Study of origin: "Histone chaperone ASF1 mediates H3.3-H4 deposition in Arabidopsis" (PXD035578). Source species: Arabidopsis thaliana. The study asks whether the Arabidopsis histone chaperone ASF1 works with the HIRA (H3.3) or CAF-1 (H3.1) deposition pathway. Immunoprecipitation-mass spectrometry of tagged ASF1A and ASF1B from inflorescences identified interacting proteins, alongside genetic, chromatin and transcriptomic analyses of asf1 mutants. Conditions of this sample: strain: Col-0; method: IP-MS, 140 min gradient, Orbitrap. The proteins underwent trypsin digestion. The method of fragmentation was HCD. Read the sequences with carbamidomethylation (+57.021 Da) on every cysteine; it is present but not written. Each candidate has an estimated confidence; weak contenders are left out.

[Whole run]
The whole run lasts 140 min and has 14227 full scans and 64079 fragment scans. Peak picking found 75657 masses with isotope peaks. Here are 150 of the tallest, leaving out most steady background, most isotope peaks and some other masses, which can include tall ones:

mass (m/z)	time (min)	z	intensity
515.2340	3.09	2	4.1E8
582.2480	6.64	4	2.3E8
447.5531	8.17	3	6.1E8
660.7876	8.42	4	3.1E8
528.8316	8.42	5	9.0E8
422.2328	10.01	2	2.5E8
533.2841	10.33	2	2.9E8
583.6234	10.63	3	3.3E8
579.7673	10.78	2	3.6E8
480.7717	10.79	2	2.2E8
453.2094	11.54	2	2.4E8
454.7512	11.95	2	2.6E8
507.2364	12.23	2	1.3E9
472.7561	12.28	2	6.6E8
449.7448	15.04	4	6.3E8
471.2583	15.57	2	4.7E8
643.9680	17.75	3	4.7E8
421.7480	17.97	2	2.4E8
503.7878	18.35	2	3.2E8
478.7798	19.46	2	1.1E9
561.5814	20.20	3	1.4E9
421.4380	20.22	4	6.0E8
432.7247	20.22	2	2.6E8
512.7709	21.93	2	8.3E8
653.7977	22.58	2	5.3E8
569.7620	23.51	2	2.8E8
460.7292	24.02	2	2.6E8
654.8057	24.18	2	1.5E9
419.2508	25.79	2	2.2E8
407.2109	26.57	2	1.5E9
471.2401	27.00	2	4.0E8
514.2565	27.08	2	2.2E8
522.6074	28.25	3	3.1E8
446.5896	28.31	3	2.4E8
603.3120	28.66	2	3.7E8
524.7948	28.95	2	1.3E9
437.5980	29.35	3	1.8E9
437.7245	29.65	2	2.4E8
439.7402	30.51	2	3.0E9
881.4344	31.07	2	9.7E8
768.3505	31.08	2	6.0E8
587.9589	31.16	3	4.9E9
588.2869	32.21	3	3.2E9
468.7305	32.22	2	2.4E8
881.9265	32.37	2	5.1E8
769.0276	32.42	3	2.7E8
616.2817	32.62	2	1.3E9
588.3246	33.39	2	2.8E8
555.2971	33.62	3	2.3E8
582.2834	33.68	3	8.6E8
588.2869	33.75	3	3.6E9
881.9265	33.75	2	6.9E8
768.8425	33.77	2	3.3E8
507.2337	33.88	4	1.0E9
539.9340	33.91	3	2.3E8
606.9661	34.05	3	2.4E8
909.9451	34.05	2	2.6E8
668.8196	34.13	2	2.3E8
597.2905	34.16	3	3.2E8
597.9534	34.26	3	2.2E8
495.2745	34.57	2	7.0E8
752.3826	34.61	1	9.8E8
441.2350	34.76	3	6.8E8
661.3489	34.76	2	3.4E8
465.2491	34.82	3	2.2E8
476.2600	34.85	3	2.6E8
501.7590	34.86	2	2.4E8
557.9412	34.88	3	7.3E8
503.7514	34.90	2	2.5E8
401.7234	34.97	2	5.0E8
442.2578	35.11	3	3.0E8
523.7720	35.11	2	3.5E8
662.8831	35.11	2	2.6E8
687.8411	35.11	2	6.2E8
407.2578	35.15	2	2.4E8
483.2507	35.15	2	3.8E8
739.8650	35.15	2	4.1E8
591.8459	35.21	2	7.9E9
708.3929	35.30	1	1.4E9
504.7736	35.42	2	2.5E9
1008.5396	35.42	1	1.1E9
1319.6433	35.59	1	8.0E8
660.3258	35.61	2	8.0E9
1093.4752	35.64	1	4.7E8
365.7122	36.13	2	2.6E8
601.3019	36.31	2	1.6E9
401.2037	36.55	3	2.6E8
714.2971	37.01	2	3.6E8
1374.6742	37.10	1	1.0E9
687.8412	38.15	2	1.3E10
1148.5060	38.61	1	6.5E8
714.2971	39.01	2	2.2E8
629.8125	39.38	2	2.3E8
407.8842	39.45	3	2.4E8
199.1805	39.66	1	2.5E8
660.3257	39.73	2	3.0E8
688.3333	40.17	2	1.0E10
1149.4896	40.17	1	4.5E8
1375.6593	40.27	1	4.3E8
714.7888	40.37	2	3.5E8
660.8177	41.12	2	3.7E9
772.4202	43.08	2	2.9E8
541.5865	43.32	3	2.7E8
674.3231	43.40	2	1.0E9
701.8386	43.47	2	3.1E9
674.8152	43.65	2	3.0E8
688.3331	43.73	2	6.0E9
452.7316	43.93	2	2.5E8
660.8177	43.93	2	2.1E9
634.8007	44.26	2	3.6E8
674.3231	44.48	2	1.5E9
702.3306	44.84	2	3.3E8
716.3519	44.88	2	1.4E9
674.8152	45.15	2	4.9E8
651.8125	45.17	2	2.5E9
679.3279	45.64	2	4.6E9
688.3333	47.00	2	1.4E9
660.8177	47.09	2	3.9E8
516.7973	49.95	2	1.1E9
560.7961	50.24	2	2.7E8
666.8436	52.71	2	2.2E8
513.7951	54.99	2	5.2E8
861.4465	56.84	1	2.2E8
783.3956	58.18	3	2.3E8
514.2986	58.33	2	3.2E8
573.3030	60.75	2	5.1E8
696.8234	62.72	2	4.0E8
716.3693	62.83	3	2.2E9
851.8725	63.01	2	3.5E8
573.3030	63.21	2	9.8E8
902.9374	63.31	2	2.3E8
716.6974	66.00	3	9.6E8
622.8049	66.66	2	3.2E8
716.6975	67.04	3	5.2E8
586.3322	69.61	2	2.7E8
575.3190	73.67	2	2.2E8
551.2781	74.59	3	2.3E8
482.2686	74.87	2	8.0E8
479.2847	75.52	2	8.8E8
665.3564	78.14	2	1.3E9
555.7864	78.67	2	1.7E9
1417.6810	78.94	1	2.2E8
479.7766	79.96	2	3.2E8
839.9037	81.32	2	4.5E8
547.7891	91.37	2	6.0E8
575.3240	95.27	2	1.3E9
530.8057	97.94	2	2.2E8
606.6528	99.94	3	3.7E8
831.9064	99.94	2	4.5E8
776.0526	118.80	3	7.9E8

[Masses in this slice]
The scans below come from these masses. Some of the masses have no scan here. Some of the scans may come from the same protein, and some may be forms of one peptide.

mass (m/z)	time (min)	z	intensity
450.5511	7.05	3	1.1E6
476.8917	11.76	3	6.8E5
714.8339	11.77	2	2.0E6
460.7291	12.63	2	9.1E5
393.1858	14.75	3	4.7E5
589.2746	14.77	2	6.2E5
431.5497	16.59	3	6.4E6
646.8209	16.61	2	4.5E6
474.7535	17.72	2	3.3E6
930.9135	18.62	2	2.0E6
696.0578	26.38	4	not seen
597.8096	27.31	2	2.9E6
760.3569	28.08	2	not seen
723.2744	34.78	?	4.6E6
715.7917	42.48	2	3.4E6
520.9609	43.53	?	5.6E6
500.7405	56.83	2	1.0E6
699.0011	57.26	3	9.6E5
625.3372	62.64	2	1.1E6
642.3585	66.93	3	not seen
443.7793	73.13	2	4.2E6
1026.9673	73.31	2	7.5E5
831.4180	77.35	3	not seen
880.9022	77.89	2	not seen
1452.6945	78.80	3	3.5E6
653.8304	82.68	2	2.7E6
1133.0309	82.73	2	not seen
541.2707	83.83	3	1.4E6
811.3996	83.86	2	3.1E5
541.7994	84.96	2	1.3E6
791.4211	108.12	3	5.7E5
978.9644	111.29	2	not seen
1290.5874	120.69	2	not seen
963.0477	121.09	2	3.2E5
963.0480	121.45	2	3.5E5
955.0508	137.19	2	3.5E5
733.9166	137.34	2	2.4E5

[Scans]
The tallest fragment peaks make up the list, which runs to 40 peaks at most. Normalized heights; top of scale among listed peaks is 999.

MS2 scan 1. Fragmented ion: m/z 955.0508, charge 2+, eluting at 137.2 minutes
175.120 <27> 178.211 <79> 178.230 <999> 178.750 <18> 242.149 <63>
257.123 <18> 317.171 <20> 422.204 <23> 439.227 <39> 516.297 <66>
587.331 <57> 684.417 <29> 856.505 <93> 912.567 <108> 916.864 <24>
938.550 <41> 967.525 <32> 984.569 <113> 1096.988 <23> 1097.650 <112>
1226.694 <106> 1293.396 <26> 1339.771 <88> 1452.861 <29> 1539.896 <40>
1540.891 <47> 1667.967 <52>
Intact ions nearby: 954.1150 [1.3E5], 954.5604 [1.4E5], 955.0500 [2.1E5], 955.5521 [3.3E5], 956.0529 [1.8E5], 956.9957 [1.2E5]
Fragment annotation:
| m/z | ion |
|---|---|
| 984.569 | y9 |
| 1097.650 | y10 |
| 1226.694 | y11 |
| 856.505 | y8 |
| 1339.771 | y12 |
| 516.297 | y4 |
| 242.149 | b2 |
| 587.331 | y5 |
| 1667.967 | y15 |
| 1540.891 | y14 13C |
| 1539.896 | y14 |
| 439.227 | b4-H2O |
| 967.525 | y9-NH3 |
| 1452.861 | y13 |
| 175.120 | y1 |
Candidates, best first:
  IQQSLLEIQGVIAPLMR (confidence 99%)
Source protein: Protein SLOW WALKER 1 (SWA1, O82266)

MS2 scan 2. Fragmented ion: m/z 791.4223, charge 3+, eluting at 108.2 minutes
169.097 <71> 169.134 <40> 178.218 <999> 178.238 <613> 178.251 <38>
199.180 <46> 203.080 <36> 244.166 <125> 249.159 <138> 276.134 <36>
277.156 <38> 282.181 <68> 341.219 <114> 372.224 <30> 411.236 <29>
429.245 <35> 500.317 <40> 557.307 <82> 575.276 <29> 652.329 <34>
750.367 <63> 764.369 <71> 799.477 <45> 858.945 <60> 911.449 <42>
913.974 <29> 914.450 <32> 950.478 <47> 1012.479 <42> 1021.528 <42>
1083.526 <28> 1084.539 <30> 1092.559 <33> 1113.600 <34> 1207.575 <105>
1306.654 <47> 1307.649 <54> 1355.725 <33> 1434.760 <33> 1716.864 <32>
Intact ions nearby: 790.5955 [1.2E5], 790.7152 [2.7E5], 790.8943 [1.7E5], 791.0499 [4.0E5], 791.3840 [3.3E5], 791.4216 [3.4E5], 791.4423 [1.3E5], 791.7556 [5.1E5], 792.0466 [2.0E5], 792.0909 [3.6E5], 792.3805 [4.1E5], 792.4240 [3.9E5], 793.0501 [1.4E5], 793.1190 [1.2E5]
Fragment annotation:
| m/z | ion |
|---|---|
| 244.166 | y2 |
| 1207.575 | y11 |
| 750.367 | y6 |
| 858.945 | y16++ |
| 1307.649 | y12 13C |
| 950.478 | y8 |
| 1306.654 | y12 |
| 1021.528 | y9 |
| 169.134 | a2 |
| 1092.559 | y10 |
| 1434.760 | y13 |
| 1716.864 | y16 |
| 914.450 | y17-NH3++ |
| 913.974 | y17-H2O++ |
Candidates, best first:
  VPALFQPANKVDAASLFEETPK (confidence 90%)
Source protein: DUF7081 domain-containing protein (At3g22520, A0A5S9XF08)

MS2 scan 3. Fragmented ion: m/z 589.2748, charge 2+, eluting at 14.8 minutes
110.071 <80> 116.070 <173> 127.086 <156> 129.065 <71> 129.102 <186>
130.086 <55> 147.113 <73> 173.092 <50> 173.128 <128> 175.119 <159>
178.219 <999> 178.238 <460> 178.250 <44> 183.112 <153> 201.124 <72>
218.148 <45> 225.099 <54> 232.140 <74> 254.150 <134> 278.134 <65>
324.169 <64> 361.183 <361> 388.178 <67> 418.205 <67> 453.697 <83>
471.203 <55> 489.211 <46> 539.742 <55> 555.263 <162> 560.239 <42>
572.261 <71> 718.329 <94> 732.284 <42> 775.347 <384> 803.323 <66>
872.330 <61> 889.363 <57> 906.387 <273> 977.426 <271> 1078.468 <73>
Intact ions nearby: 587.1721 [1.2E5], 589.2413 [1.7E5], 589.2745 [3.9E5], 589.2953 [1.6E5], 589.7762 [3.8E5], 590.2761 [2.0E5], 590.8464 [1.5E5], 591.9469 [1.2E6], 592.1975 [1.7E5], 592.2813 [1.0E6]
Fragment annotation:
| m/z | ion |
|---|---|
| 775.347 | y6 |
| 906.387 | y7 |
| 977.426 | y8 |
| 555.263 | y4 |
| 175.119 | y1 |
| 183.112 | b2-H2O |
| 254.150 | b3-H2O |
| 173.128 | a2 |
| 718.329 | y5 |
| 453.697 | y7++ |
| 110.071 | imm. H |
| 1078.468 | y9 |
| 201.124 | b2 |
| 418.205 | y3 |
| 388.178 | y6++ |
| 889.363 | y7-NH3 |
| 539.742 | y9++ |
| 173.092 | int. TA |
| 489.211 | y8++ |
Candidates, best first:
  VTAMGYHQDR (confidence 99%)
Source protein: DUF7081 domain-containing protein (At3g22520, A0A5S9XF08)

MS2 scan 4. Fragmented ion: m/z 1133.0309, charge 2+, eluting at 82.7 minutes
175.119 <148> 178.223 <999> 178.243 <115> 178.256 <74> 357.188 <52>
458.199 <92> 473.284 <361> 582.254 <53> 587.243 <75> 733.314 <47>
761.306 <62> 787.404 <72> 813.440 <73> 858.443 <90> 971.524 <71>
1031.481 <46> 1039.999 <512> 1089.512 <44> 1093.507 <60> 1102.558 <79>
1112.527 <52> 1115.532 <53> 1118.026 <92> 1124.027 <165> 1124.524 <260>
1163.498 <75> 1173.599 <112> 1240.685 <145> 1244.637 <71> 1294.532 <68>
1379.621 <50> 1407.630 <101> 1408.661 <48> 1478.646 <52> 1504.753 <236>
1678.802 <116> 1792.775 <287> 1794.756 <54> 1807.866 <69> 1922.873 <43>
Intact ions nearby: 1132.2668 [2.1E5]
Fragment annotation:
| m/z | ion |
|---|---|
| 1039.999 | y19++ |
| 473.284 | y4 |
| 1792.775 | b17 |
| 1124.524 | parent-NH3++ |
| 1504.753 | y14 |
| 1124.027 | parent-H2O++ |
| 175.119 | y1 |
| 1678.802 | y16 |
| 1173.599 | y11 |
| 1407.630 | b13 |
| 458.199 | b4 |
| 858.443 | y8 |
| 1102.558 | y10 |
| 1163.498 | b11 |
| 587.243 | b5 |
| 787.404 | y7 |
| 1244.637 | y12 |
| 971.524 | y9 |
| 1807.866 | y17 |
| 1294.532 | b12 |
| 761.306 | b7 |
| 582.254 | b11++ |
| 357.188 | y3-NH3 |
| 1478.646 | b14 |
| 1379.621 | a13 |
| 733.314 | a7 |
| 1031.481 | y19-NH3++ |
| 1922.873 | y18 |
Candidates, best first:
  ADRDESSPYAAMLAAQDVAQR (confidence 99%)
Source protein: Small ribosomal subunit protein uS11z (RPS14A, Q9SIH0) (or a close relative)

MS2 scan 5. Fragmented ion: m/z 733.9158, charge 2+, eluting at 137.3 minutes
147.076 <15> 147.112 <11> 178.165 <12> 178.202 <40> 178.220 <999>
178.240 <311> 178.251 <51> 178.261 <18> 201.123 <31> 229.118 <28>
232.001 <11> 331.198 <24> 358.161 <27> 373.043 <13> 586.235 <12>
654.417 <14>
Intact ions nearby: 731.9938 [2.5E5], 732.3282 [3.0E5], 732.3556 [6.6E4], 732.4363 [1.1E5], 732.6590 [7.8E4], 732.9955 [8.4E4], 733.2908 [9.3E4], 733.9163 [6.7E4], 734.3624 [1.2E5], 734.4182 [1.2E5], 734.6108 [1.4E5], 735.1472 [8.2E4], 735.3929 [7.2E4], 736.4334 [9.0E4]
Fragment annotation:
| m/z | ion |
|---|---|
| 201.123 | a2 |
| 229.118 | b2 |
| 358.161 | b3 |
| 331.198 | y3 |
| 654.417 | y6 |
| 147.112 | y1 |
Candidates, best first:
  DIELWGVPLLPSK (confidence 90%)
Source protein: Patellin-4 (PATL4, Q94C59)

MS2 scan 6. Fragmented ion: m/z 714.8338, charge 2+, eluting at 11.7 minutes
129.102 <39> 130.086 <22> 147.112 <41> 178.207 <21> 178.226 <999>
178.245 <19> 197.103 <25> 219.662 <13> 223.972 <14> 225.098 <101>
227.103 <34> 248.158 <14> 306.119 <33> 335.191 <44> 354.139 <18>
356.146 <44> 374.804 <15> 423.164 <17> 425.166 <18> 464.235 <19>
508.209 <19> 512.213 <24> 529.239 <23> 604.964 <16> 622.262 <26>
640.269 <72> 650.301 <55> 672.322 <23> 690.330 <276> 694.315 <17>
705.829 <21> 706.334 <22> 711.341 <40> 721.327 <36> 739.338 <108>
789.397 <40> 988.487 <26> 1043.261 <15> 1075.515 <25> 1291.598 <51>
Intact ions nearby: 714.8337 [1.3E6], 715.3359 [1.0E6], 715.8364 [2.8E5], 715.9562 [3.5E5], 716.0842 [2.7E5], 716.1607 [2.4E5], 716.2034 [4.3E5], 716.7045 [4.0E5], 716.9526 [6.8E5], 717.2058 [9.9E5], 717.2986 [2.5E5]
Fragment annotation:
| m/z | ion |
|---|---|
| 690.330 | y6 |
| 739.338 | b7 |
| 225.098 | b2 |
| 640.269 | b6 |
| 1291.598 | y12 |
| 335.191 | y3 |
| 356.146 | int. PEE |
| 147.112 | y1 |
| 789.397 | y7 |
| 711.341 | a7 |
| 129.102 | y1-H2O |
| 721.327 | b7-H2O |
| 227.103 | int. PE |
| 988.487 | y9 |
| 622.262 | b6-H2O |
| 1075.515 | y10 |
| 197.103 | a2 |
| 512.213 | b5 |
| 672.322 | y6-H2O |
| 706.334 | parent-H2O++ 13C |
| 130.086 | y1-NH3 |
| 705.829 | parent-H2O++ |
| 464.235 | y4 |
| 354.139 | b3 |
| 423.164 | b4-H2O |
| 248.158 | y2 |
Candidates, best first:
  HSESAQVPEESTK (confidence 99%)
Source protein: Dentin sialophosphoprotein-like protein (T5N23_120, Q9M1S4)

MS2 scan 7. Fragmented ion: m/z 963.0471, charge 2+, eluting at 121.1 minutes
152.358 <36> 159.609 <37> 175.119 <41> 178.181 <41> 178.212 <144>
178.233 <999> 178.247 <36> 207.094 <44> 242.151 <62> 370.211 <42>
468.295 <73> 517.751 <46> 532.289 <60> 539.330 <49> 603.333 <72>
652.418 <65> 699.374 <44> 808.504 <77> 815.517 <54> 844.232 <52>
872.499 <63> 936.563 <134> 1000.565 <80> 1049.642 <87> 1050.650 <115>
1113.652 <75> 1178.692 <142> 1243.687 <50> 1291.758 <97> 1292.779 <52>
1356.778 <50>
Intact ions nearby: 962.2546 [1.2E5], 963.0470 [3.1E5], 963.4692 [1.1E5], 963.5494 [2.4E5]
Against scan 1, this peptide measures about 15.99 Da heavier. The peaks in common include that scan's b2 and y1. Moved by the same mass: scan 1's y4 to 532.289, y5 to 603.333, y8 to 872.499, y9 to 1000.565, y10 to 1113.652.
Fragment annotation:
| m/z | ion |
|---|---|
| 1178.692 | y11-CH4SO |
| 936.563 | y9-CH4SO |
| 1000.565 | y9 |
| 808.504 | y8-CH4SO |
| 1113.652 | y10 |
| 468.295 | y4-CH4SO |
| 603.333 | y5 |
| 652.418 | y6-CH4SO |
| 872.499 | y8 |
| 242.151 | b2 |
| 532.289 | y4 |
| 539.330 | y5-CH4SO |
| 370.211 | b3 |
| 175.119 | y1 |
Candidates, best first:
  IQQSLLEIQGVIAPLM[Oxidation]R (confidence 99%)
Source protein: Protein SLOW WALKER 1 (SWA1, O82266)

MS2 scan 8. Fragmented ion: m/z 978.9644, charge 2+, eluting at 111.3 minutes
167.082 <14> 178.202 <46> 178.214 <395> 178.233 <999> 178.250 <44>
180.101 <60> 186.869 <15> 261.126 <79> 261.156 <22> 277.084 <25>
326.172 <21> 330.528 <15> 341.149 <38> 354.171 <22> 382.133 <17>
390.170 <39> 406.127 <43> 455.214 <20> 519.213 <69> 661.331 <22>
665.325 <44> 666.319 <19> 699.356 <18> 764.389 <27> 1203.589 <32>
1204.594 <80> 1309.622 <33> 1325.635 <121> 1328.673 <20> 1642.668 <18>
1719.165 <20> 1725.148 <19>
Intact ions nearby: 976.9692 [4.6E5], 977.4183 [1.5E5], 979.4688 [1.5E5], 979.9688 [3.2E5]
Fragment annotation:
| m/z | ion |
|---|---|
| 1325.635 | y11 |
| 261.126 | b2 |
| 519.213 | b4 |
| 665.325 | y5 |
| 390.170 | b3 |
| 764.389 | y6 |
| 261.156 | y2 |
| 326.172 | b3-CH4SO |
| 455.214 | b4-CH4SO |
Candidates, best first:
  LM[Oxidation]EEIPTFSEVFQENK (confidence 90%)
Source protein: DUF7081 domain-containing protein (At3g22520, A0A5S9XF08)

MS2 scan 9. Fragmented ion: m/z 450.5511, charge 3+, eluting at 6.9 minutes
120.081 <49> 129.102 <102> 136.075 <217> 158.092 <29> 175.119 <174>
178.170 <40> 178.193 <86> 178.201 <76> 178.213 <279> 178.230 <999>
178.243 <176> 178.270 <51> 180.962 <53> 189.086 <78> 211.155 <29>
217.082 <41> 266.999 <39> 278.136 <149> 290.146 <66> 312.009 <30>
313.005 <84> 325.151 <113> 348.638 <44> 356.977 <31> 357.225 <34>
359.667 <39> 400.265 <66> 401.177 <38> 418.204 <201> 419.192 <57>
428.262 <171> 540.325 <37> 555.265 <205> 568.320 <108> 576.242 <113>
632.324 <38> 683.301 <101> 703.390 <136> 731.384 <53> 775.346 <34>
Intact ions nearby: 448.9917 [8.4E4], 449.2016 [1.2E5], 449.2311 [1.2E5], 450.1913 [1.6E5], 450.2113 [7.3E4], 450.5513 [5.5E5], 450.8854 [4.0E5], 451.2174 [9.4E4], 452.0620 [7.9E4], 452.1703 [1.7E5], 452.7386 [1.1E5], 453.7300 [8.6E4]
Against scan 3, this peptide measures about 172.10 Da heavier. The peaks in common include that scan's y1, y3, y4 and y6.
Fragment annotation:
| m/z | ion |
|---|---|
| 136.075 | imm. Y |
| 555.265 | y4 |
| 418.204 | y3 |
| 175.119 | y1 |
| 428.262 | b4 |
| 278.136 | y4++ |
| 568.320 | b6-CH4SO |
| 290.146 | y2 |
| 400.265 | a4 |
| 731.384 | b7-CH4SO |
| 120.081 | b2-NH3++ |
| 359.667 | y5++ |
| 632.324 | b6 |
| 401.177 | y3-NH3 |
| 357.225 | b3 |
| 775.346 | y6 |
| 158.092 | y1-NH3 |
Candidates, best first:
  RVTAM[Oxidation]GYHQDR (confidence 99%)
Source protein: DUF7081 domain-containing protein (At3g22520, A0A5S9XF08)

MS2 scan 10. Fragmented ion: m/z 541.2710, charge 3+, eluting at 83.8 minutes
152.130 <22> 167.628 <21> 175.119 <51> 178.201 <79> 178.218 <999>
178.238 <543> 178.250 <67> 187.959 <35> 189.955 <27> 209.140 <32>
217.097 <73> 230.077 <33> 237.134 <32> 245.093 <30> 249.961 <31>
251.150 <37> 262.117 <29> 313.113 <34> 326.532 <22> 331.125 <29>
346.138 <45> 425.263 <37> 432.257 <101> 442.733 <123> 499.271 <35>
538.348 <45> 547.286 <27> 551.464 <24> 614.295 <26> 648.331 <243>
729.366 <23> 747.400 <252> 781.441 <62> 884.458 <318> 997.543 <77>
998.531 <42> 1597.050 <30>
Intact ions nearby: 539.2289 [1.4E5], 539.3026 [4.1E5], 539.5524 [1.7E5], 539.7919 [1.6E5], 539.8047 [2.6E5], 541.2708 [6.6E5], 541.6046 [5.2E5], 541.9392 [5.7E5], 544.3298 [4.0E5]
Fragment annotation:
| m/z | ion |
|---|---|
| 884.458 | y8 |
| 747.400 | y7 |
| 648.331 | y6 |
| 442.733 | y8++ |
| 432.257 | y4 |
| 997.543 | y9 |
| 175.119 | y1 |
| 499.271 | y9++ |
| 313.113 | int. NDT-H2O |
| 245.093 | b2-NH3 |
| 262.117 | b2 |
| 331.125 | int. NDT |
| 547.286 | y5 |
Candidates, best first:
  FNDTFIHVTDLSGR (confidence 99%)
Source protein: Small ribosomal subunit protein uS11z (RPS14A, Q9SIH0) (or a close relative)

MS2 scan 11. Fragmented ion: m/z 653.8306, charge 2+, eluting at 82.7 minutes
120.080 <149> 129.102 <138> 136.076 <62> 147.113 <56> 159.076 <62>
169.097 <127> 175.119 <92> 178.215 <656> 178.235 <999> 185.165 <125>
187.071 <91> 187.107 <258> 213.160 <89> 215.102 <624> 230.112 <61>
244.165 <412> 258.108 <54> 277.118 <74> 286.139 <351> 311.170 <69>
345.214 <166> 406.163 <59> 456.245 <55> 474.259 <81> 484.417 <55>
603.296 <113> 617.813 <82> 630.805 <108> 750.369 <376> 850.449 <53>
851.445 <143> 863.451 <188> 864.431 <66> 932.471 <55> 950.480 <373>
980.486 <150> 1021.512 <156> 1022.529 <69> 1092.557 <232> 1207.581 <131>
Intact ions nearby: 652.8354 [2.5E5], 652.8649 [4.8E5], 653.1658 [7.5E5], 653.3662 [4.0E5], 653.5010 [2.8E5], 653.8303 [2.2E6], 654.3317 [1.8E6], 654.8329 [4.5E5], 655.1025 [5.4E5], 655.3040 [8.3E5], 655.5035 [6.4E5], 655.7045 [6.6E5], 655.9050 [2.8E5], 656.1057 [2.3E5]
Compared with scan 2, the neutral mass is about 1065.60 Da lighter. Shared peaks include scan 2's y2, y6, y8, y9, y10 and y11.
Fragment annotation:
| m/z | ion |
|---|---|
| 215.102 | b2 |
| 244.165 | y2 |
| 750.369 | y6 |
| 950.480 | y8 |
| 286.139 | b3 |
| 187.107 | a2 |
| 1092.557 | y10 |
| 863.451 | y7 |
| 345.214 | y3 |
| 1021.512 | y9 |
| 120.080 | imm. F |
| 129.102 | y1-H2O |
| 1207.581 | y11 |
| 603.296 | y5 |
| 187.071 | int. DA |
| 474.259 | y4 |
| 277.118 | int. FE |
| 159.076 | int. AS |
| 230.112 | int. AAS |
| 406.163 | int. FEE |
| 147.113 | y1 |
| 932.471 | y8-H2O |
| 456.245 | y4-H2O |
| 258.108 | int. DAA |
Candidates, best first:
  VDAASLFEETPK (confidence 99%)
Source protein: DUF7081 domain-containing protein (At3g22520, A0A5S9XF08)

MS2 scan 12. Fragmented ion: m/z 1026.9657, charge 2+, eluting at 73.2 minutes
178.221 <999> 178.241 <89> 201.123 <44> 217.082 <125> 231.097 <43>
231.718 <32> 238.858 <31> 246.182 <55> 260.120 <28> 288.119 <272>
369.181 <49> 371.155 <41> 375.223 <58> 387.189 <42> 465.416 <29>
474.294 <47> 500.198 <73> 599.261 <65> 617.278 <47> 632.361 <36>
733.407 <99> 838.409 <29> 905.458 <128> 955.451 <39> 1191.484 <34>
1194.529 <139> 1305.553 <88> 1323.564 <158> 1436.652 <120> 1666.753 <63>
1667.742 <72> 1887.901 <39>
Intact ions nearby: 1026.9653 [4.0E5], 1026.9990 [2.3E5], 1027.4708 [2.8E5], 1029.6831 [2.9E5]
Fragment annotation:
| m/z | ion |
|---|---|
| 288.119 | b3 |
| 1323.564 | y12 |
| 1194.529 | y11 |
| 905.458 | y9 |
| 217.082 | b2 |
| 1436.652 | y13 |
| 733.407 | y7 |
| 1305.553 | y12-H2O |
| 599.261 | b6-H2O |
| 1666.753 | y15 |
| 375.223 | y3 |
| 246.182 | y2 |
| 369.181 | b4-H2O |
| 617.278 | b6 |
| 474.294 | y4 |
| 201.123 | int. VT |
| 231.097 | int. TE |
| 387.189 | b4 |
| 632.361 | y6 |
| 260.120 | a3 |
Candidates, best first:
  TDAVTEIECEGDTGTVEVK (confidence 99%)
Source protein: Dentin sialophosphoprotein-like protein (T5N23_120, Q9M1S4)

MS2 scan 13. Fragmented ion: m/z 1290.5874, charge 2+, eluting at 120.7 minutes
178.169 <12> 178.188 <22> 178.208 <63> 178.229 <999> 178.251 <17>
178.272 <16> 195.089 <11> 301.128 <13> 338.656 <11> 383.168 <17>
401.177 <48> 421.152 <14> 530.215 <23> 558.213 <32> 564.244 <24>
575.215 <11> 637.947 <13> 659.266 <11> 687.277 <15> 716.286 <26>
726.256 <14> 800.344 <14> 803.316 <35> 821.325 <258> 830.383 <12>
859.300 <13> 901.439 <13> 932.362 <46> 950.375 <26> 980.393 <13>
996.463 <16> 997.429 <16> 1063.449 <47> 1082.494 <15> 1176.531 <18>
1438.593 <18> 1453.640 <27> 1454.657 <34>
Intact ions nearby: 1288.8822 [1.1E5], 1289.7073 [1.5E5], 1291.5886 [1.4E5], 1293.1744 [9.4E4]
Fragment annotation:
| m/z | ion |
|---|---|
| 821.325 | y7 |
| 401.177 | y4 |
| 1063.449 | y9 |
| 932.362 | y8-H2O |
| 803.316 | y7-H2O |
| 558.213 | int. PCYH |
| 1453.640 | y12 |
| 950.375 | y8 |
| 716.286 | int. PCYHGT |
| 564.244 | y5 |
| 1176.531 | y10 |
| 383.168 | y4-H2O |
| 997.429 | b9-NH3 |
| 421.152 | int. PCY |
| 659.266 | b6 |
Candidates, best first:
  VNDDTNQLNIYNILEPCYHGTS (confidence 90%)
Source protein: Serine carboxypeptidase-like 20 (SCPL20, Q8L7B2)

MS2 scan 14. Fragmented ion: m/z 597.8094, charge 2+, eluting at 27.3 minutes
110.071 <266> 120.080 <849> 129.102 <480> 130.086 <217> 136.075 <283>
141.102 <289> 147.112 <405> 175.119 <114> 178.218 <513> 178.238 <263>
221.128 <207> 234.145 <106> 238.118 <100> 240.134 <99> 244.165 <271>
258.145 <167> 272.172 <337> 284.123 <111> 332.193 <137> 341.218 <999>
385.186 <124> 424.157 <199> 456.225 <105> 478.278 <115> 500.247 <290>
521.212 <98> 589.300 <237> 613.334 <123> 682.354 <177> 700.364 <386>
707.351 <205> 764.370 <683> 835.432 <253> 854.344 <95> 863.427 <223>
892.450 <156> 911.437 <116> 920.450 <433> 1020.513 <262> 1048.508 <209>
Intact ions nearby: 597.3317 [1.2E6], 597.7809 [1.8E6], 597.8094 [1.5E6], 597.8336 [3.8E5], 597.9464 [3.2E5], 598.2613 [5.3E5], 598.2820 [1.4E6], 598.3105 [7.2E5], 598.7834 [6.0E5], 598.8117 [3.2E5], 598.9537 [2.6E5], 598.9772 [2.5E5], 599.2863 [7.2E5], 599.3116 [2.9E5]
Fragment annotation:
| m/z | ion |
|---|---|
| 129.102 | y1-H2O |
| 920.450 | b8 |
| 147.112 | y1 |
| 700.364 | b6 |
| 500.247 | b4 |
| 136.075 | imm. Y |
| 1020.513 | a9 |
| 835.432 | a7 |
| 589.300 | parent-NH3++ |
| 863.427 | b7 |
| 130.086 | y1-NH3 |
| 1048.508 | b9 |
| 682.354 | b6-H2O |
| 258.145 | y2-NH3 |
| 892.450 | y8-NH3 |
| 332.193 | y3 |
| 613.334 | b5 |
Candidates, best first:
  ERVDLSYGQK (confidence 98%)
Source protein: DUF7081 domain-containing protein (At3g22520, A0A5S9XF08)

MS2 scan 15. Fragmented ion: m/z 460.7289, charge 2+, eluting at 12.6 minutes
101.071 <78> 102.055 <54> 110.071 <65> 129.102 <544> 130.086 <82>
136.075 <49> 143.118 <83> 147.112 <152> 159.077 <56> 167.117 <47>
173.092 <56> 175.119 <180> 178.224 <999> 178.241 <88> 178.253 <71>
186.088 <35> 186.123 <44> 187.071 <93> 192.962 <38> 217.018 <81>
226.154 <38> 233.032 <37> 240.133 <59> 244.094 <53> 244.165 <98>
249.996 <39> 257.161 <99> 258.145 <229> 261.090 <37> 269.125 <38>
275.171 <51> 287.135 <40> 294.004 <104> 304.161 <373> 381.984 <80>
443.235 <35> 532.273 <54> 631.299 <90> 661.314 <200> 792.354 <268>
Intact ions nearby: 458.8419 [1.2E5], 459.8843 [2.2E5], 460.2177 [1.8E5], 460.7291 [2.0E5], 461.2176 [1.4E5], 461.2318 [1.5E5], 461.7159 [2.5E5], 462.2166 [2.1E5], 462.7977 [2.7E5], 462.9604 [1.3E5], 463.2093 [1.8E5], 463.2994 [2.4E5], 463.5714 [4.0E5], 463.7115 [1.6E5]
Fragment annotation:
| m/z | ion |
|---|---|
| 304.161 | y2 |
| 792.354 | y6 |
| 661.314 | y5 |
| 175.119 | y1 |
| 102.055 | imm. E |
| 532.273 | y4 |
| 287.135 | y2-NH3 |
Candidates, best first:
  KMEIDER (confidence 95%)
Source protein: Dentin sialophosphoprotein-like protein (T5N23_120, Q9M1S4)

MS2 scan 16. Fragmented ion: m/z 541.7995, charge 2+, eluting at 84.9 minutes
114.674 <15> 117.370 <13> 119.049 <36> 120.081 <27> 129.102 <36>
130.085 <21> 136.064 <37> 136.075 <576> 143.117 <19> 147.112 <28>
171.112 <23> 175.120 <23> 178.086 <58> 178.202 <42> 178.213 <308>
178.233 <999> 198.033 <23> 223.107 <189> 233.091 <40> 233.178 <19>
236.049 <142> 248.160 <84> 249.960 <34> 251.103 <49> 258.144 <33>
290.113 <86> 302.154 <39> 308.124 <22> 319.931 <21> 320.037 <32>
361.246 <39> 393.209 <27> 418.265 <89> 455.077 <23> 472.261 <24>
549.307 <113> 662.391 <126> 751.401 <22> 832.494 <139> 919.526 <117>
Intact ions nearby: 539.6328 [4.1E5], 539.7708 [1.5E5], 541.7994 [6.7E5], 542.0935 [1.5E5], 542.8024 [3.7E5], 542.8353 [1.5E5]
Fragment annotation:
| m/z | ion |
|---|---|
| 136.075 | imm. Y |
| 223.107 | a2 |
| 832.494 | y8 |
| 662.391 | y6 |
| 919.526 | y9 |
| 549.307 | y5 |
| 418.265 | y4 |
| 290.113 | b3-H2O |
| 248.160 | y2 |
| 251.103 | b2 |
| 233.091 | b2-H2O |
| 302.154 | int. LMG |
| 361.246 | y3 |
| 129.102 | y1-H2O |
| 258.144 | int. SGL |
| 147.112 | y1 |
| 171.112 | int. GL |
| 308.124 | b3 |
| 130.085 | y1-NH3 |
| 143.117 | int. GL-CO |
Candidates, best first:
  YSGLLMGLTK (confidence 99%)
Source protein: Protein SLOW WALKER 1 (SWA1, O82266)

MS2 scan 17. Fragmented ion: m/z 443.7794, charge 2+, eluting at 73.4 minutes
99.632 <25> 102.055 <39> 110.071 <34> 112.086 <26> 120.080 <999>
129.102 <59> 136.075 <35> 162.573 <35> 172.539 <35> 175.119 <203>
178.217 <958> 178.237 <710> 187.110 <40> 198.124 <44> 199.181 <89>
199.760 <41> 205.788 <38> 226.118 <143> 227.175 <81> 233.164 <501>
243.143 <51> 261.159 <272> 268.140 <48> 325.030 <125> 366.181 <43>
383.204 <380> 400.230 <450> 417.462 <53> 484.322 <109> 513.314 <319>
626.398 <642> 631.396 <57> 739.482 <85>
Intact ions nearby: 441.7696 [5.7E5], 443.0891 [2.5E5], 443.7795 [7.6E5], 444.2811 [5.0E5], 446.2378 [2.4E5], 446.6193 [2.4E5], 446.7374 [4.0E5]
Fragment annotation:
| m/z | ion |
|---|---|
| 120.080 | imm. F |
| 626.398 | y5 |
| 233.164 | a2 |
| 400.230 | y3 |
| 383.204 | y3-NH3 |
| 513.314 | y4 |
| 261.159 | b2 |
| 175.119 | y1 |
| 226.118 | int. PQ |
| 199.181 | int. LI-CO |
| 739.482 | y6 |
| 227.175 | int. LI |
| 198.124 | int. PQ-CO |
| 112.086 | imm. R-NH3 |
Candidates, best first:
  FLILPQR (confidence 99%)
Source protein: DUF7081 domain-containing protein (At3g22520, A0A5S9XF08)

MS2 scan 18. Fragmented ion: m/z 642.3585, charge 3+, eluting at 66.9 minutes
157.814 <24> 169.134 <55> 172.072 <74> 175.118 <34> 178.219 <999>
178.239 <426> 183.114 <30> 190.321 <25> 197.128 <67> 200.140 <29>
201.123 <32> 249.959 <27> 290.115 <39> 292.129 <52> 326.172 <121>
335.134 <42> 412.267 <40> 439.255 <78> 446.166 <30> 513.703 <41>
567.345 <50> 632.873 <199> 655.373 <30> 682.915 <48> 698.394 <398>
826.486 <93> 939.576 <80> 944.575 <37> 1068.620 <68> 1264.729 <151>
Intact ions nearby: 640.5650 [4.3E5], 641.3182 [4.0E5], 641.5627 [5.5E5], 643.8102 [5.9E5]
Fragment annotation:
| m/z | ion |
|---|---|
| 698.394 | y6 |
| 632.873 | y11++ |
| 1264.729 | y11 |
| 326.172 | int. PVE |
| 826.486 | y7 |
| 939.576 | y8 |
| 439.255 | int. PVEL |
| 172.072 | b2 |
| 1068.620 | y9 |
| 335.134 | b3 |
| 175.118 | y1 |
| 446.166 | b4-NH3 |
Candidates, best first:
  GNYQVVPVELKPAQVQR (confidence 99%)
Source protein: Dentin sialophosphoprotein-like protein (T5N23_120, Q9M1S4)

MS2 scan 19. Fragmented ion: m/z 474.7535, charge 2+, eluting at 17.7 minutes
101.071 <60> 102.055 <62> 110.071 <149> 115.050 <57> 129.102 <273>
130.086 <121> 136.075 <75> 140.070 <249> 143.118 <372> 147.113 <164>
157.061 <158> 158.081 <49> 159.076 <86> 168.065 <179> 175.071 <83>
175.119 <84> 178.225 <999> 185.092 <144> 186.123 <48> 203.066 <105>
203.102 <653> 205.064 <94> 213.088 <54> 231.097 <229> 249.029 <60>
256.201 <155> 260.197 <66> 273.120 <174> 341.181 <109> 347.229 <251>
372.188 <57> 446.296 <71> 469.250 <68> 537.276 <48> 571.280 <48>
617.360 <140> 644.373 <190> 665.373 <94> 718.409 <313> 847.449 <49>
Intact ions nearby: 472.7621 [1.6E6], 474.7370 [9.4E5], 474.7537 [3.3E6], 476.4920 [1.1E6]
Fragment annotation:
| m/z | ion |
|---|---|
| 203.102 | a2 |
| 718.409 | y7 |
| 129.102 | y1-H2O |
| 347.229 | y3 |
| 231.097 | b2 |
| 273.120 | int. TGN |
| 147.113 | y1 |
| 617.360 | y6 |
| 130.086 | y1-NH3 |
| 446.296 | y4 |
| 260.197 | y2 |
| 102.055 | imm. E |
| 372.188 | int. TGNV |
| 213.088 | b2-H2O |
| 847.449 | y8 |
Candidates, best first:
  TETGNVSLK (confidence 99%)
Source protein: Dentin sialophosphoprotein-like protein (T5N23_120, Q9M1S4)

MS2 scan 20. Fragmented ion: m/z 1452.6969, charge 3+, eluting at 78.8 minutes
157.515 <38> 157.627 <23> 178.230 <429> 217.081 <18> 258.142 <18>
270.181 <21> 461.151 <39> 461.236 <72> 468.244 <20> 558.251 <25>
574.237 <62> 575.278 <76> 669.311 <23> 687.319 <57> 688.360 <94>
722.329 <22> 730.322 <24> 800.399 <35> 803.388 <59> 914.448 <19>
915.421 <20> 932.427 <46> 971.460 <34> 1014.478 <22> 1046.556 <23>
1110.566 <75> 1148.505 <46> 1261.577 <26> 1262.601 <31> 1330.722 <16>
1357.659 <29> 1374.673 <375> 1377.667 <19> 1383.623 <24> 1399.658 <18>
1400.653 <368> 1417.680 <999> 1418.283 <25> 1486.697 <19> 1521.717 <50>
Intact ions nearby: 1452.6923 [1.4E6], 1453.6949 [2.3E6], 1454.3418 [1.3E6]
Fragment annotation: nothing assigned
Candidates, best first: none found

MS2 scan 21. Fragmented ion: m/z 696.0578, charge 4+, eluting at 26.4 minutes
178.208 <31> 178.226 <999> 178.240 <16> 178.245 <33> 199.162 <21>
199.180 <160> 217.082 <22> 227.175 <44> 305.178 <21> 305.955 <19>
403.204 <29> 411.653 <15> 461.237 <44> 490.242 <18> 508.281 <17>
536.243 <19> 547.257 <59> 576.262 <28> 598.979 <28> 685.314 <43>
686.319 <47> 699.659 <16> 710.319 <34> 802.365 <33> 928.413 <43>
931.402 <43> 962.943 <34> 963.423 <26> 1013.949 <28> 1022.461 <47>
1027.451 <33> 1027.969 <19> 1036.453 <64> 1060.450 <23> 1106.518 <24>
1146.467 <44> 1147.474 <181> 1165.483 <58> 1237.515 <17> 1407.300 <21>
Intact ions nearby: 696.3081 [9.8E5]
Fragment annotation:
| m/z | ion |
|---|---|
| 1036.453 | b19++ |
| 547.257 | y7 |
| 1165.483 | b11-NH3 |
| 928.413 | b17++ |
| 710.319 | y8 |
| 1027.451 | b19-H2O++ |
| 403.204 | y5 |
| 576.262 | b16+++ |
| 963.423 | b18-NH3++ |
| 490.242 | y6 |
Candidates, best first:
  RPEQSYGSGYGGRTETESEYGSGGGGR (confidence 60%)
Source protein: Uncharacterized protein At5g39570 (At5g39570, Q9FKA5), if the peptide is right

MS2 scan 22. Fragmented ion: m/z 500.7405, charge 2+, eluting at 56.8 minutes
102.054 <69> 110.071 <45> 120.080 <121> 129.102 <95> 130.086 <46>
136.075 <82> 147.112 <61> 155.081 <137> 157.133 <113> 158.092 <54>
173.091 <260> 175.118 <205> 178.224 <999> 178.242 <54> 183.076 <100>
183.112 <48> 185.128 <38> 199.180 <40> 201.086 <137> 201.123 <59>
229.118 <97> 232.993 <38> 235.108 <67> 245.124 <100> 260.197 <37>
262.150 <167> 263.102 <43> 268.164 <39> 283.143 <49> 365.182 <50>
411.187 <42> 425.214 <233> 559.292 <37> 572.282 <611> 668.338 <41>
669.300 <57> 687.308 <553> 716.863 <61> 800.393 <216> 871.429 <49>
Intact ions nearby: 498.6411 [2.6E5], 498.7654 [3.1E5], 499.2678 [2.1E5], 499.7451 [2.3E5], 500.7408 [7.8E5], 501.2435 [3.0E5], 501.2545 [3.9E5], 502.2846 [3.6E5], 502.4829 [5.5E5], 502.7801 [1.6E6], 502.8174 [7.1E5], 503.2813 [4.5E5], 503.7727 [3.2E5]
Fragment annotation:
| m/z | ion |
|---|---|
| 572.282 | y4 |
| 687.308 | y5 |
| 173.091 | a2 |
| 425.214 | y3 |
| 800.393 | y6 |
| 175.118 | y1 |
| 262.150 | y2 |
| 201.086 | b2 |
| 120.080 | imm. F |
| 157.133 | int. AL-CO |
| 183.076 | b2-H2O |
| 245.124 | y2-NH3 |
| 229.118 | int. LD |
| 136.075 | imm. Y |
| 102.054 | a1 |
| 235.108 | int. DF-CO |
| 201.123 | int. LD-CO |
| 669.300 | y5-H2O |
| 158.092 | y1-NH3 |
| 871.429 | y7 |
| 263.102 | int. DF |
| 411.187 | b4-H2O |
| 185.128 | int. AL |
Candidates, best first:
  EALDFYSR (confidence 99%)
Source protein: Serine carboxypeptidase-like 20 (SCPL20, Q8L7B2)

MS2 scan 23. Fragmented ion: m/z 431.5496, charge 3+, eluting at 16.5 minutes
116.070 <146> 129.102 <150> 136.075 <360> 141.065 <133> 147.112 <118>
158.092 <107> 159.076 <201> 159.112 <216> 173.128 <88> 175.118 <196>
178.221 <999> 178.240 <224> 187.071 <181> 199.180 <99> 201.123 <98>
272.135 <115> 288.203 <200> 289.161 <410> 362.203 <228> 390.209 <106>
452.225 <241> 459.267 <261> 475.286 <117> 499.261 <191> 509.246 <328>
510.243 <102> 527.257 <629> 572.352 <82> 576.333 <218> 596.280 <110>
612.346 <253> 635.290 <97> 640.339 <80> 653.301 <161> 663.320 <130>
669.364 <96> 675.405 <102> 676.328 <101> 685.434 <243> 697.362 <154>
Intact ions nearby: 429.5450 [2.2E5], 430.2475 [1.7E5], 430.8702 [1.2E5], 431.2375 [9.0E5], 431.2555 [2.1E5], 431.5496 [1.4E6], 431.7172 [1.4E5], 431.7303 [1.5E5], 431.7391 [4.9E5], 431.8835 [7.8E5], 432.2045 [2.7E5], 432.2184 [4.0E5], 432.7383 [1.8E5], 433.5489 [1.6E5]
Fragment annotation:
| m/z | ion |
|---|---|
| 527.257 | b5 |
| 289.161 | y3 |
| 136.075 | imm. Y |
| 509.246 | y5 |
| 612.346 | a6 |
| 452.225 | y4 |
| 175.118 | y1 |
| 499.261 | a5 |
| 653.301 | y7 |
| 697.362 | b7 |
| 272.135 | y3-NH3 |
| 596.280 | y6 |
| 158.092 | y1-NH3 |
| 635.290 | y7-H2O |
| 669.364 | a7 |
| 640.339 | b6 |
Candidates, best first:
  RPESGLGSGYGGR (confidence 99%)
Source protein: Uncharacterized protein At5g39570 (At5g39570, Q9FKA5)

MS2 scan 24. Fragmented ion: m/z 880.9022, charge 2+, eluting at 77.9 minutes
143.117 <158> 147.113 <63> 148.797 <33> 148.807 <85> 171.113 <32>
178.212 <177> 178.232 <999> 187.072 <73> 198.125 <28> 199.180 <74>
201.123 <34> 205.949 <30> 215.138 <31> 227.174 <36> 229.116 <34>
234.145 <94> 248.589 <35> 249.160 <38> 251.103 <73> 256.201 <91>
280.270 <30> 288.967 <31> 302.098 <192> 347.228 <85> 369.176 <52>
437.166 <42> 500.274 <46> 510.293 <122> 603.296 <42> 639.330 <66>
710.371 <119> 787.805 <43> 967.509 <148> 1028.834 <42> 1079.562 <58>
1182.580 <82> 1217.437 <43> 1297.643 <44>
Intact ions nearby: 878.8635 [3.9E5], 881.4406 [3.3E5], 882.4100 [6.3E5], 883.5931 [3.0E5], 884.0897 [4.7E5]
Fragment annotation:
| m/z | ion |
|---|---|
| 302.098 | b3 |
| 967.509 | y9 |
| 510.293 | y4 |
| 710.371 | y6 |
| 234.145 | y2 |
| 347.228 | y3 |
| 187.072 | b2 |
| 639.330 | y5 |
| 147.113 | y1 |
Candidates, best first:
  ADDYNSQGSIAEYLSK (confidence 99%)
Source protein: Factor of DNA methylation 5 (FDM5, Q9SAI1)

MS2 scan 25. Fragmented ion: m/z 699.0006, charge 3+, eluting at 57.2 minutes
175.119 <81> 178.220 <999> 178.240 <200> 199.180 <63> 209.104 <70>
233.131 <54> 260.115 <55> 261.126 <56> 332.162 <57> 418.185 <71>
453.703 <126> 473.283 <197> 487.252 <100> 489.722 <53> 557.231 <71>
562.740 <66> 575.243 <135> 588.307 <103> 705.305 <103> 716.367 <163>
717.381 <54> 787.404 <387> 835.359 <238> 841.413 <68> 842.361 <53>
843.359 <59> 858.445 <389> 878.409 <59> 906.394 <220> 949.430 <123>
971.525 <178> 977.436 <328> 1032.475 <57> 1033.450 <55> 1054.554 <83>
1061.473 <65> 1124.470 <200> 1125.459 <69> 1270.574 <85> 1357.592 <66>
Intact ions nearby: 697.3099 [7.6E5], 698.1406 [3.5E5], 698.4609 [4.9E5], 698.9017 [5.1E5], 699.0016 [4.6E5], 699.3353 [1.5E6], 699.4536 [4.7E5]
Against scan 4, the neutral mass is about 170.07 Da lighter. Shared peaks include that scan's y1, y4, y7, y8 and y9. Shifted by that mass: that scan's b12 to 1124.470 (b10 here).
Fragment annotation:
| m/z | ion |
|---|---|
| 858.445 | y8 |
| 787.404 | y7 |
| 977.436 | b9 |
| 835.359 | b7 |
| 906.394 | b8 |
| 1124.470 | b10 |
| 473.283 | y4 |
| 971.525 | y9 |
| 716.367 | y6 |
| 575.243 | b5 |
| 453.703 | b8++ |
| 588.307 | y5 |
| 175.119 | y1 |
| 557.231 | b5-H2O |
| 418.185 | b7++ |
| 841.413 | y8-NH3 |
| 562.740 | b10++ |
| 332.162 | int. PYA |
| 261.126 | int. PY |
| 233.131 | int. PY-CO |
Candidates, best first:
  RDESSPYAAM[Oxidation]LAAQDVAQR (confidence 99%)
Source protein: Small ribosomal subunit protein uS11z (RPS14A, Q9SIH0) (or a close relative)

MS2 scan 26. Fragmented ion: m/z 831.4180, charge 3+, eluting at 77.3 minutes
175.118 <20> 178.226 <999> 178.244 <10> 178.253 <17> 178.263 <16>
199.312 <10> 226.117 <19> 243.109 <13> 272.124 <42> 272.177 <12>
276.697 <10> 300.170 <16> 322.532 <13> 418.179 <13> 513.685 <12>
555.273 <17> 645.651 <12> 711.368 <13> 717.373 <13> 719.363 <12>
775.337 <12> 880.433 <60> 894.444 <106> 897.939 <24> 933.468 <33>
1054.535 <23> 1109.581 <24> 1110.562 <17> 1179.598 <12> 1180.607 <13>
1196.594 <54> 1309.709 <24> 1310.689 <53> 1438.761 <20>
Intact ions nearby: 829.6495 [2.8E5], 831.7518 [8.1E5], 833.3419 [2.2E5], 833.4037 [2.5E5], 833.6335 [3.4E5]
Fragment annotation:
| m/z | ion |
|---|---|
| 894.444 | y7 |
| 1196.594 | y10 |
| 272.124 | b3 |
| 933.468 | y16++ |
| 1109.581 | y9 |
| 1309.709 | y11 |
| 897.939 | y15++ |
| 1054.535 | y18++ |
| 175.118 | y1 |
| 555.273 | y4 |
| 1180.607 | y10-NH3 13C |
| 1179.598 | y10-NH3 |
| 719.363 | y12++ |
Candidates, best first:
  GDVINQADLEQLSSKPLEENHR (confidence 99%)
Source protein: WD40 domain-containing protein (At2g47410, A0A178W3E8)

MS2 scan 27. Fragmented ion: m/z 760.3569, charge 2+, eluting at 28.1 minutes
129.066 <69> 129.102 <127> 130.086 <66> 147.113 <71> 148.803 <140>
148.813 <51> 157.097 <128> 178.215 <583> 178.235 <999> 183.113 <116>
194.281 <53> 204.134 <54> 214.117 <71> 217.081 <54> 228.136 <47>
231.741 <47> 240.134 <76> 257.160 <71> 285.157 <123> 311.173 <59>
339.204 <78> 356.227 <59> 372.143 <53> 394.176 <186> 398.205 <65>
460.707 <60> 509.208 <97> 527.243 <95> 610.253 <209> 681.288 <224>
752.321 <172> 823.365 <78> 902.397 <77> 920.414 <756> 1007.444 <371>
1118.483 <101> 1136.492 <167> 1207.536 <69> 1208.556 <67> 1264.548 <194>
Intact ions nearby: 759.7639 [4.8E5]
Fragment annotation:
| m/z | ion |
|---|---|
| 920.414 | y9 |
| 1007.444 | y10 |
| 681.288 | y6 |
| 610.253 | y5 |
| 1264.548 | y13 |
| 394.176 | y3 |
| 752.321 | y7 |
| 1136.492 | y11 |
| 157.097 | b2 |
| 129.102 | a2 |
| 285.157 | int. GVGA |
| 1118.483 | y11-H2O |
| 509.208 | y4 |
| 527.243 | int. PAAATD |
| 823.365 | y8 |
| 902.397 | y9-H2O |
| 240.134 | int. PAA |
| 147.113 | y1 |
| 214.117 | int. GVG |
| 129.066 | int. GA |
| 1207.536 | y12 |
| 130.086 | y1-NH3 |
| 460.707 | y9++ |
| 311.173 | int. PAAA |
| 217.081 | int. ES |
| 228.136 | int. VGA |
Candidates, best first:
  VGVGAESPAAATDCSK (confidence 99%)
Source protein: Dentin sialophosphoprotein-like protein (T5N23_120, Q9M1S4)

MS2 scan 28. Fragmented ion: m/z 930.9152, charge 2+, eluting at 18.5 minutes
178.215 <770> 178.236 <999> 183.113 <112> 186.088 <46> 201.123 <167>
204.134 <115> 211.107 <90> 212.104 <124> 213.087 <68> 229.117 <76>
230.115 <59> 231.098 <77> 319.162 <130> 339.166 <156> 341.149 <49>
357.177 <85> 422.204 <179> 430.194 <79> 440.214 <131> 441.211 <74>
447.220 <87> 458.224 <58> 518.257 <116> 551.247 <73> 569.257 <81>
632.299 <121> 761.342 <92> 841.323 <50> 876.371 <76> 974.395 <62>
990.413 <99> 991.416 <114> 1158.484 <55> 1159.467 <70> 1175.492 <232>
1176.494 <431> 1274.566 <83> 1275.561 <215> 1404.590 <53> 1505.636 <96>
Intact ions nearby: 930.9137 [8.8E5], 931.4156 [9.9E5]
Fragment annotation:
| m/z | ion |
|---|---|
| 1175.492 | y11 |
| 201.123 | a2 |
| 339.166 | b3-H2O |
| 440.214 | b4-H2O |
| 319.162 | y3 |
| 632.299 | y6 |
| 518.257 | y5 |
| 204.134 | y2 |
| 991.416 | y9 13C |
| 990.413 | y9 |
| 761.342 | y7 |
| 211.107 | b2-H2O |
| 447.220 | y4 |
| 357.177 | b3 |
| 1274.566 | y12 |
| 569.257 | b5-H2O |
| 430.194 | y4-NH3 |
| 876.371 | y8 |
| 229.117 | b2 |
| 458.224 | b4 |
Candidates, best first:
  EVQTEVGQNDENAQDGK (confidence 99%)
Source protein: DUF7081 domain-containing protein (At3g22520, A0A5S9XF08)

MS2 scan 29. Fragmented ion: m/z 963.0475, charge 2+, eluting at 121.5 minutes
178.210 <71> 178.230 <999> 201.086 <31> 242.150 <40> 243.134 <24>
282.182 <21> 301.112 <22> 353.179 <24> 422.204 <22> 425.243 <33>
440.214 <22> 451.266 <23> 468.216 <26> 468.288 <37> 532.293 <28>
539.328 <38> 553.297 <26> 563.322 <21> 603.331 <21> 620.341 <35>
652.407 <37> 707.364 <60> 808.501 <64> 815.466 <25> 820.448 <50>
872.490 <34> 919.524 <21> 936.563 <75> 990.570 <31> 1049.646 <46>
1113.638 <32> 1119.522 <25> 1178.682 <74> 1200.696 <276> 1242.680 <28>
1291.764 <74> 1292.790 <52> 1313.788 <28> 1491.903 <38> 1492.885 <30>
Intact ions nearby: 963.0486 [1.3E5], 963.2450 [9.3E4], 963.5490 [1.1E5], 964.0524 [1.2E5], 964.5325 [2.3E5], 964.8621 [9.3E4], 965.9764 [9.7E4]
The same precursor as scan 7 and at about the same time. Recurring here: scan 7's b2, y4, y5, y8 and y10.
Fragment annotation:
| m/z | ion |
|---|---|
| 936.563 | y9-CH4SO |
| 1291.764 | y12-CH4SO |
| 1178.682 | y11-CH4SO |
| 808.501 | y8-CH4SO |
| 1049.646 | y10-CH4SO |
| 242.150 | b2 |
| 539.328 | y5-CH4SO |
| 468.288 | y4-CH4SO |
| 652.407 | y6-CH4SO |
| 872.490 | y8 |
| 1113.638 | y10 |
| 532.293 | y4 |
| 1242.680 | y11 |
| 553.297 | b5-NH3 |
| 815.466 | y7 |
| 353.179 | b3-NH3 |
| 440.214 | b4-NH3 |
| 603.331 | y5 |
Candidates, best first:
  IQQSLLEIQGVIAPLM[Oxidation]R (confidence 90%)
Source protein: Protein SLOW WALKER 1 (SWA1, O82266)

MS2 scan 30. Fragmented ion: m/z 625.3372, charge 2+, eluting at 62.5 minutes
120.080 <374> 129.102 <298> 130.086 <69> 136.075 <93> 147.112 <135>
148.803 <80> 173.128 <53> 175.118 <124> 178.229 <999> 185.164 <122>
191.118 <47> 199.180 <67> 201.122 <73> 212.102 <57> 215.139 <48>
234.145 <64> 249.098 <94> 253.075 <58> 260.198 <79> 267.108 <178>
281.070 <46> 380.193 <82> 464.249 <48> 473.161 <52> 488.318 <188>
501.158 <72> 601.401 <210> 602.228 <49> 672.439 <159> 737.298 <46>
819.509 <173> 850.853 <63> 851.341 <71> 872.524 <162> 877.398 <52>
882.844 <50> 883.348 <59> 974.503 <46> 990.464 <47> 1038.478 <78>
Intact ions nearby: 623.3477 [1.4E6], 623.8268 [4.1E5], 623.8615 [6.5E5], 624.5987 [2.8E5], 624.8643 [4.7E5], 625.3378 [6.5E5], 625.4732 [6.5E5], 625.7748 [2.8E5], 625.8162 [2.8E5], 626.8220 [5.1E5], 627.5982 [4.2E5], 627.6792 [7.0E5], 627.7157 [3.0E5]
Fragment annotation:
| m/z | ion |
|---|---|
| 120.080 | imm. F |
| 129.102 | y1-H2O |
| 601.401 | y5 |
| 147.112 | y1 |
| 260.198 | y2 |
| 130.086 | y1-NH3 |
| 877.398 | b7 |
| 990.464 | b8 |
| 974.503 | y8 |
Candidates, best first:
  KFEEDDLILK (confidence 99%)
Source protein: Double-strand break repair protein MRE11 (MRE11, Q9XGM2)

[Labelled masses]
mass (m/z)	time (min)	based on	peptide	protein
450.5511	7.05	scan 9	RVTAM[Oxidation]GYHQDR	DUF7081 domain-containing protein (A0A5S9XF08)
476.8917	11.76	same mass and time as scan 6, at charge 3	HSESAQVPEESTK	Dentin sialophosphoprotein-like protein (Q9M1S4)
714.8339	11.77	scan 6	HSESAQVPEESTK	Dentin sialophosphoprotein-like protein (Q9M1S4)
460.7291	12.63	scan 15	KMEIDER	Dentin sialophosphoprotein-like protein (Q9M1S4)
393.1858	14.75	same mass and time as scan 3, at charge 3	VTAMGYHQDR	DUF7081 domain-containing protein (A0A5S9XF08)
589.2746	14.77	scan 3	VTAMGYHQDR	DUF7081 domain-containing protein (A0A5S9XF08)
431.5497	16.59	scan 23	RPESGLGSGYGGR	At5g39570
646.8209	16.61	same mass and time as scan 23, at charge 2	RPESGLGSGYGGR	At5g39570
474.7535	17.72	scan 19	TETGNVSLK	Dentin sialophosphoprotein-like protein (Q9M1S4)
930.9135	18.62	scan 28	EVQTEVGQNDENAQDGK	DUF7081 domain-containing protein (A0A5S9XF08)
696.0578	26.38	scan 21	RPEQSYGSGYGGRTETESEYGSGGGGR (uncertain)	At5g39570, if the peptide is right
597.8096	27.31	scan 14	ERVDLSYGQK	DUF7081 domain-containing protein (A0A5S9XF08)
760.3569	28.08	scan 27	VGVGAESPAAATDCSK	Dentin sialophosphoprotein-like protein (Q9M1S4)
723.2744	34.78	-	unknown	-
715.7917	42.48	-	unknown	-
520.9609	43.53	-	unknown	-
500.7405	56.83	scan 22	EALDFYSR	SCPL20
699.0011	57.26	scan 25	RDESSPYAAM[Oxidation]LAAQDVAQR	RPS14A (or a close relative)
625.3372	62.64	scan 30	KFEEDDLILK	MRE11
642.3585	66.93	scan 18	GNYQVVPVELKPAQVQR	Dentin sialophosphoprotein-like protein (Q9M1S4)
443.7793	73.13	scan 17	FLILPQR	DUF7081 domain-containing protein (A0A5S9XF08)
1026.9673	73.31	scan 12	TDAVTEIECEGDTGTVEVK	Dentin sialophosphoprotein-like protein (Q9M1S4)
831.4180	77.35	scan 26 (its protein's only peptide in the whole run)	GDVINQADLEQLSSKPLEENHR	WD40 domain-containing protein (A0A178W3E8) (rests on one peptide)
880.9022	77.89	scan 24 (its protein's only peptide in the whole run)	ADDYNSQGSIAEYLSK	FDM5 (rests on one peptide)
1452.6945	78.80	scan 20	unknown	-
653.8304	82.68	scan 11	VDAASLFEETPK	DUF7081 domain-containing protein (A0A5S9XF08)
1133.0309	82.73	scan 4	ADRDESSPYAAMLAAQDVAQR	RPS14A (or a close relative)
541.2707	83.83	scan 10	FNDTFIHVTDLSGR	RPS14A (or a close relative)
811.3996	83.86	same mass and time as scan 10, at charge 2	FNDTFIHVTDLSGR	RPS14A (or a close relative)
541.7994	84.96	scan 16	YSGLLMGLTK	SWA1
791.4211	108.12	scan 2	VPALFQPANKVDAASLFEETPK	DUF7081 domain-containing protein (A0A5S9XF08)
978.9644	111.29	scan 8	LM[Oxidation]EEIPTFSEVFQENK	DUF7081 domain-containing protein (A0A5S9XF08)
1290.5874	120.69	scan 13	VNDDTNQLNIYNILEPCYHGTS	SCPL20
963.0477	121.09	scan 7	IQQSLLEIQGVIAPLM[Oxidation]R	SWA1
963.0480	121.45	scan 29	IQQSLLEIQGVIAPLM[Oxidation]R	SWA1
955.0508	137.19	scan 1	IQQSLLEIQGVIAPLMR	SWA1
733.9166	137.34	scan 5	DIELWGVPLLPSK	PATL4

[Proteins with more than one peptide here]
- Scans 1, 7, 16 and 29: 2 peptides of Protein SLOW WALKER 1 (SWA1, O82266). These scans cover residues 467-476 and 509-525 of its 530 residues.
- Scans 2, 3, 8, 9, 11, 14, 17 and 28: 8 peptides of DUF7081 domain-containing protein (At3g22520, A0A5S9XF08). These scans cover residues 135-152, 192-230, 452-467 and 542-551 of its 600 residues.
- Scans 4, 10 and 25: 3 peptides of Small ribosomal subunit protein uS11z (RPS14A, Q9SIH0). These scans cover residues 36-49 and 63-83 of its 150 residues. Each could also come from a close relative.
- Scans 6, 12, 15, 18, 19 and 27: 6 peptides of Dentin sialophosphoprotein-like protein (T5N23_120, Q9M1S4). These scans cover residues 69-87, 200-212, 284-290, 360-368, 394-409 and 643-659 of its 792 residues.
- Scans 13 and 22: 2 peptides of Serine carboxypeptidase-like 20 (SCPL20, Q8L7B2). These scans cover residues 273-294 and 483-490 of its 497 residues.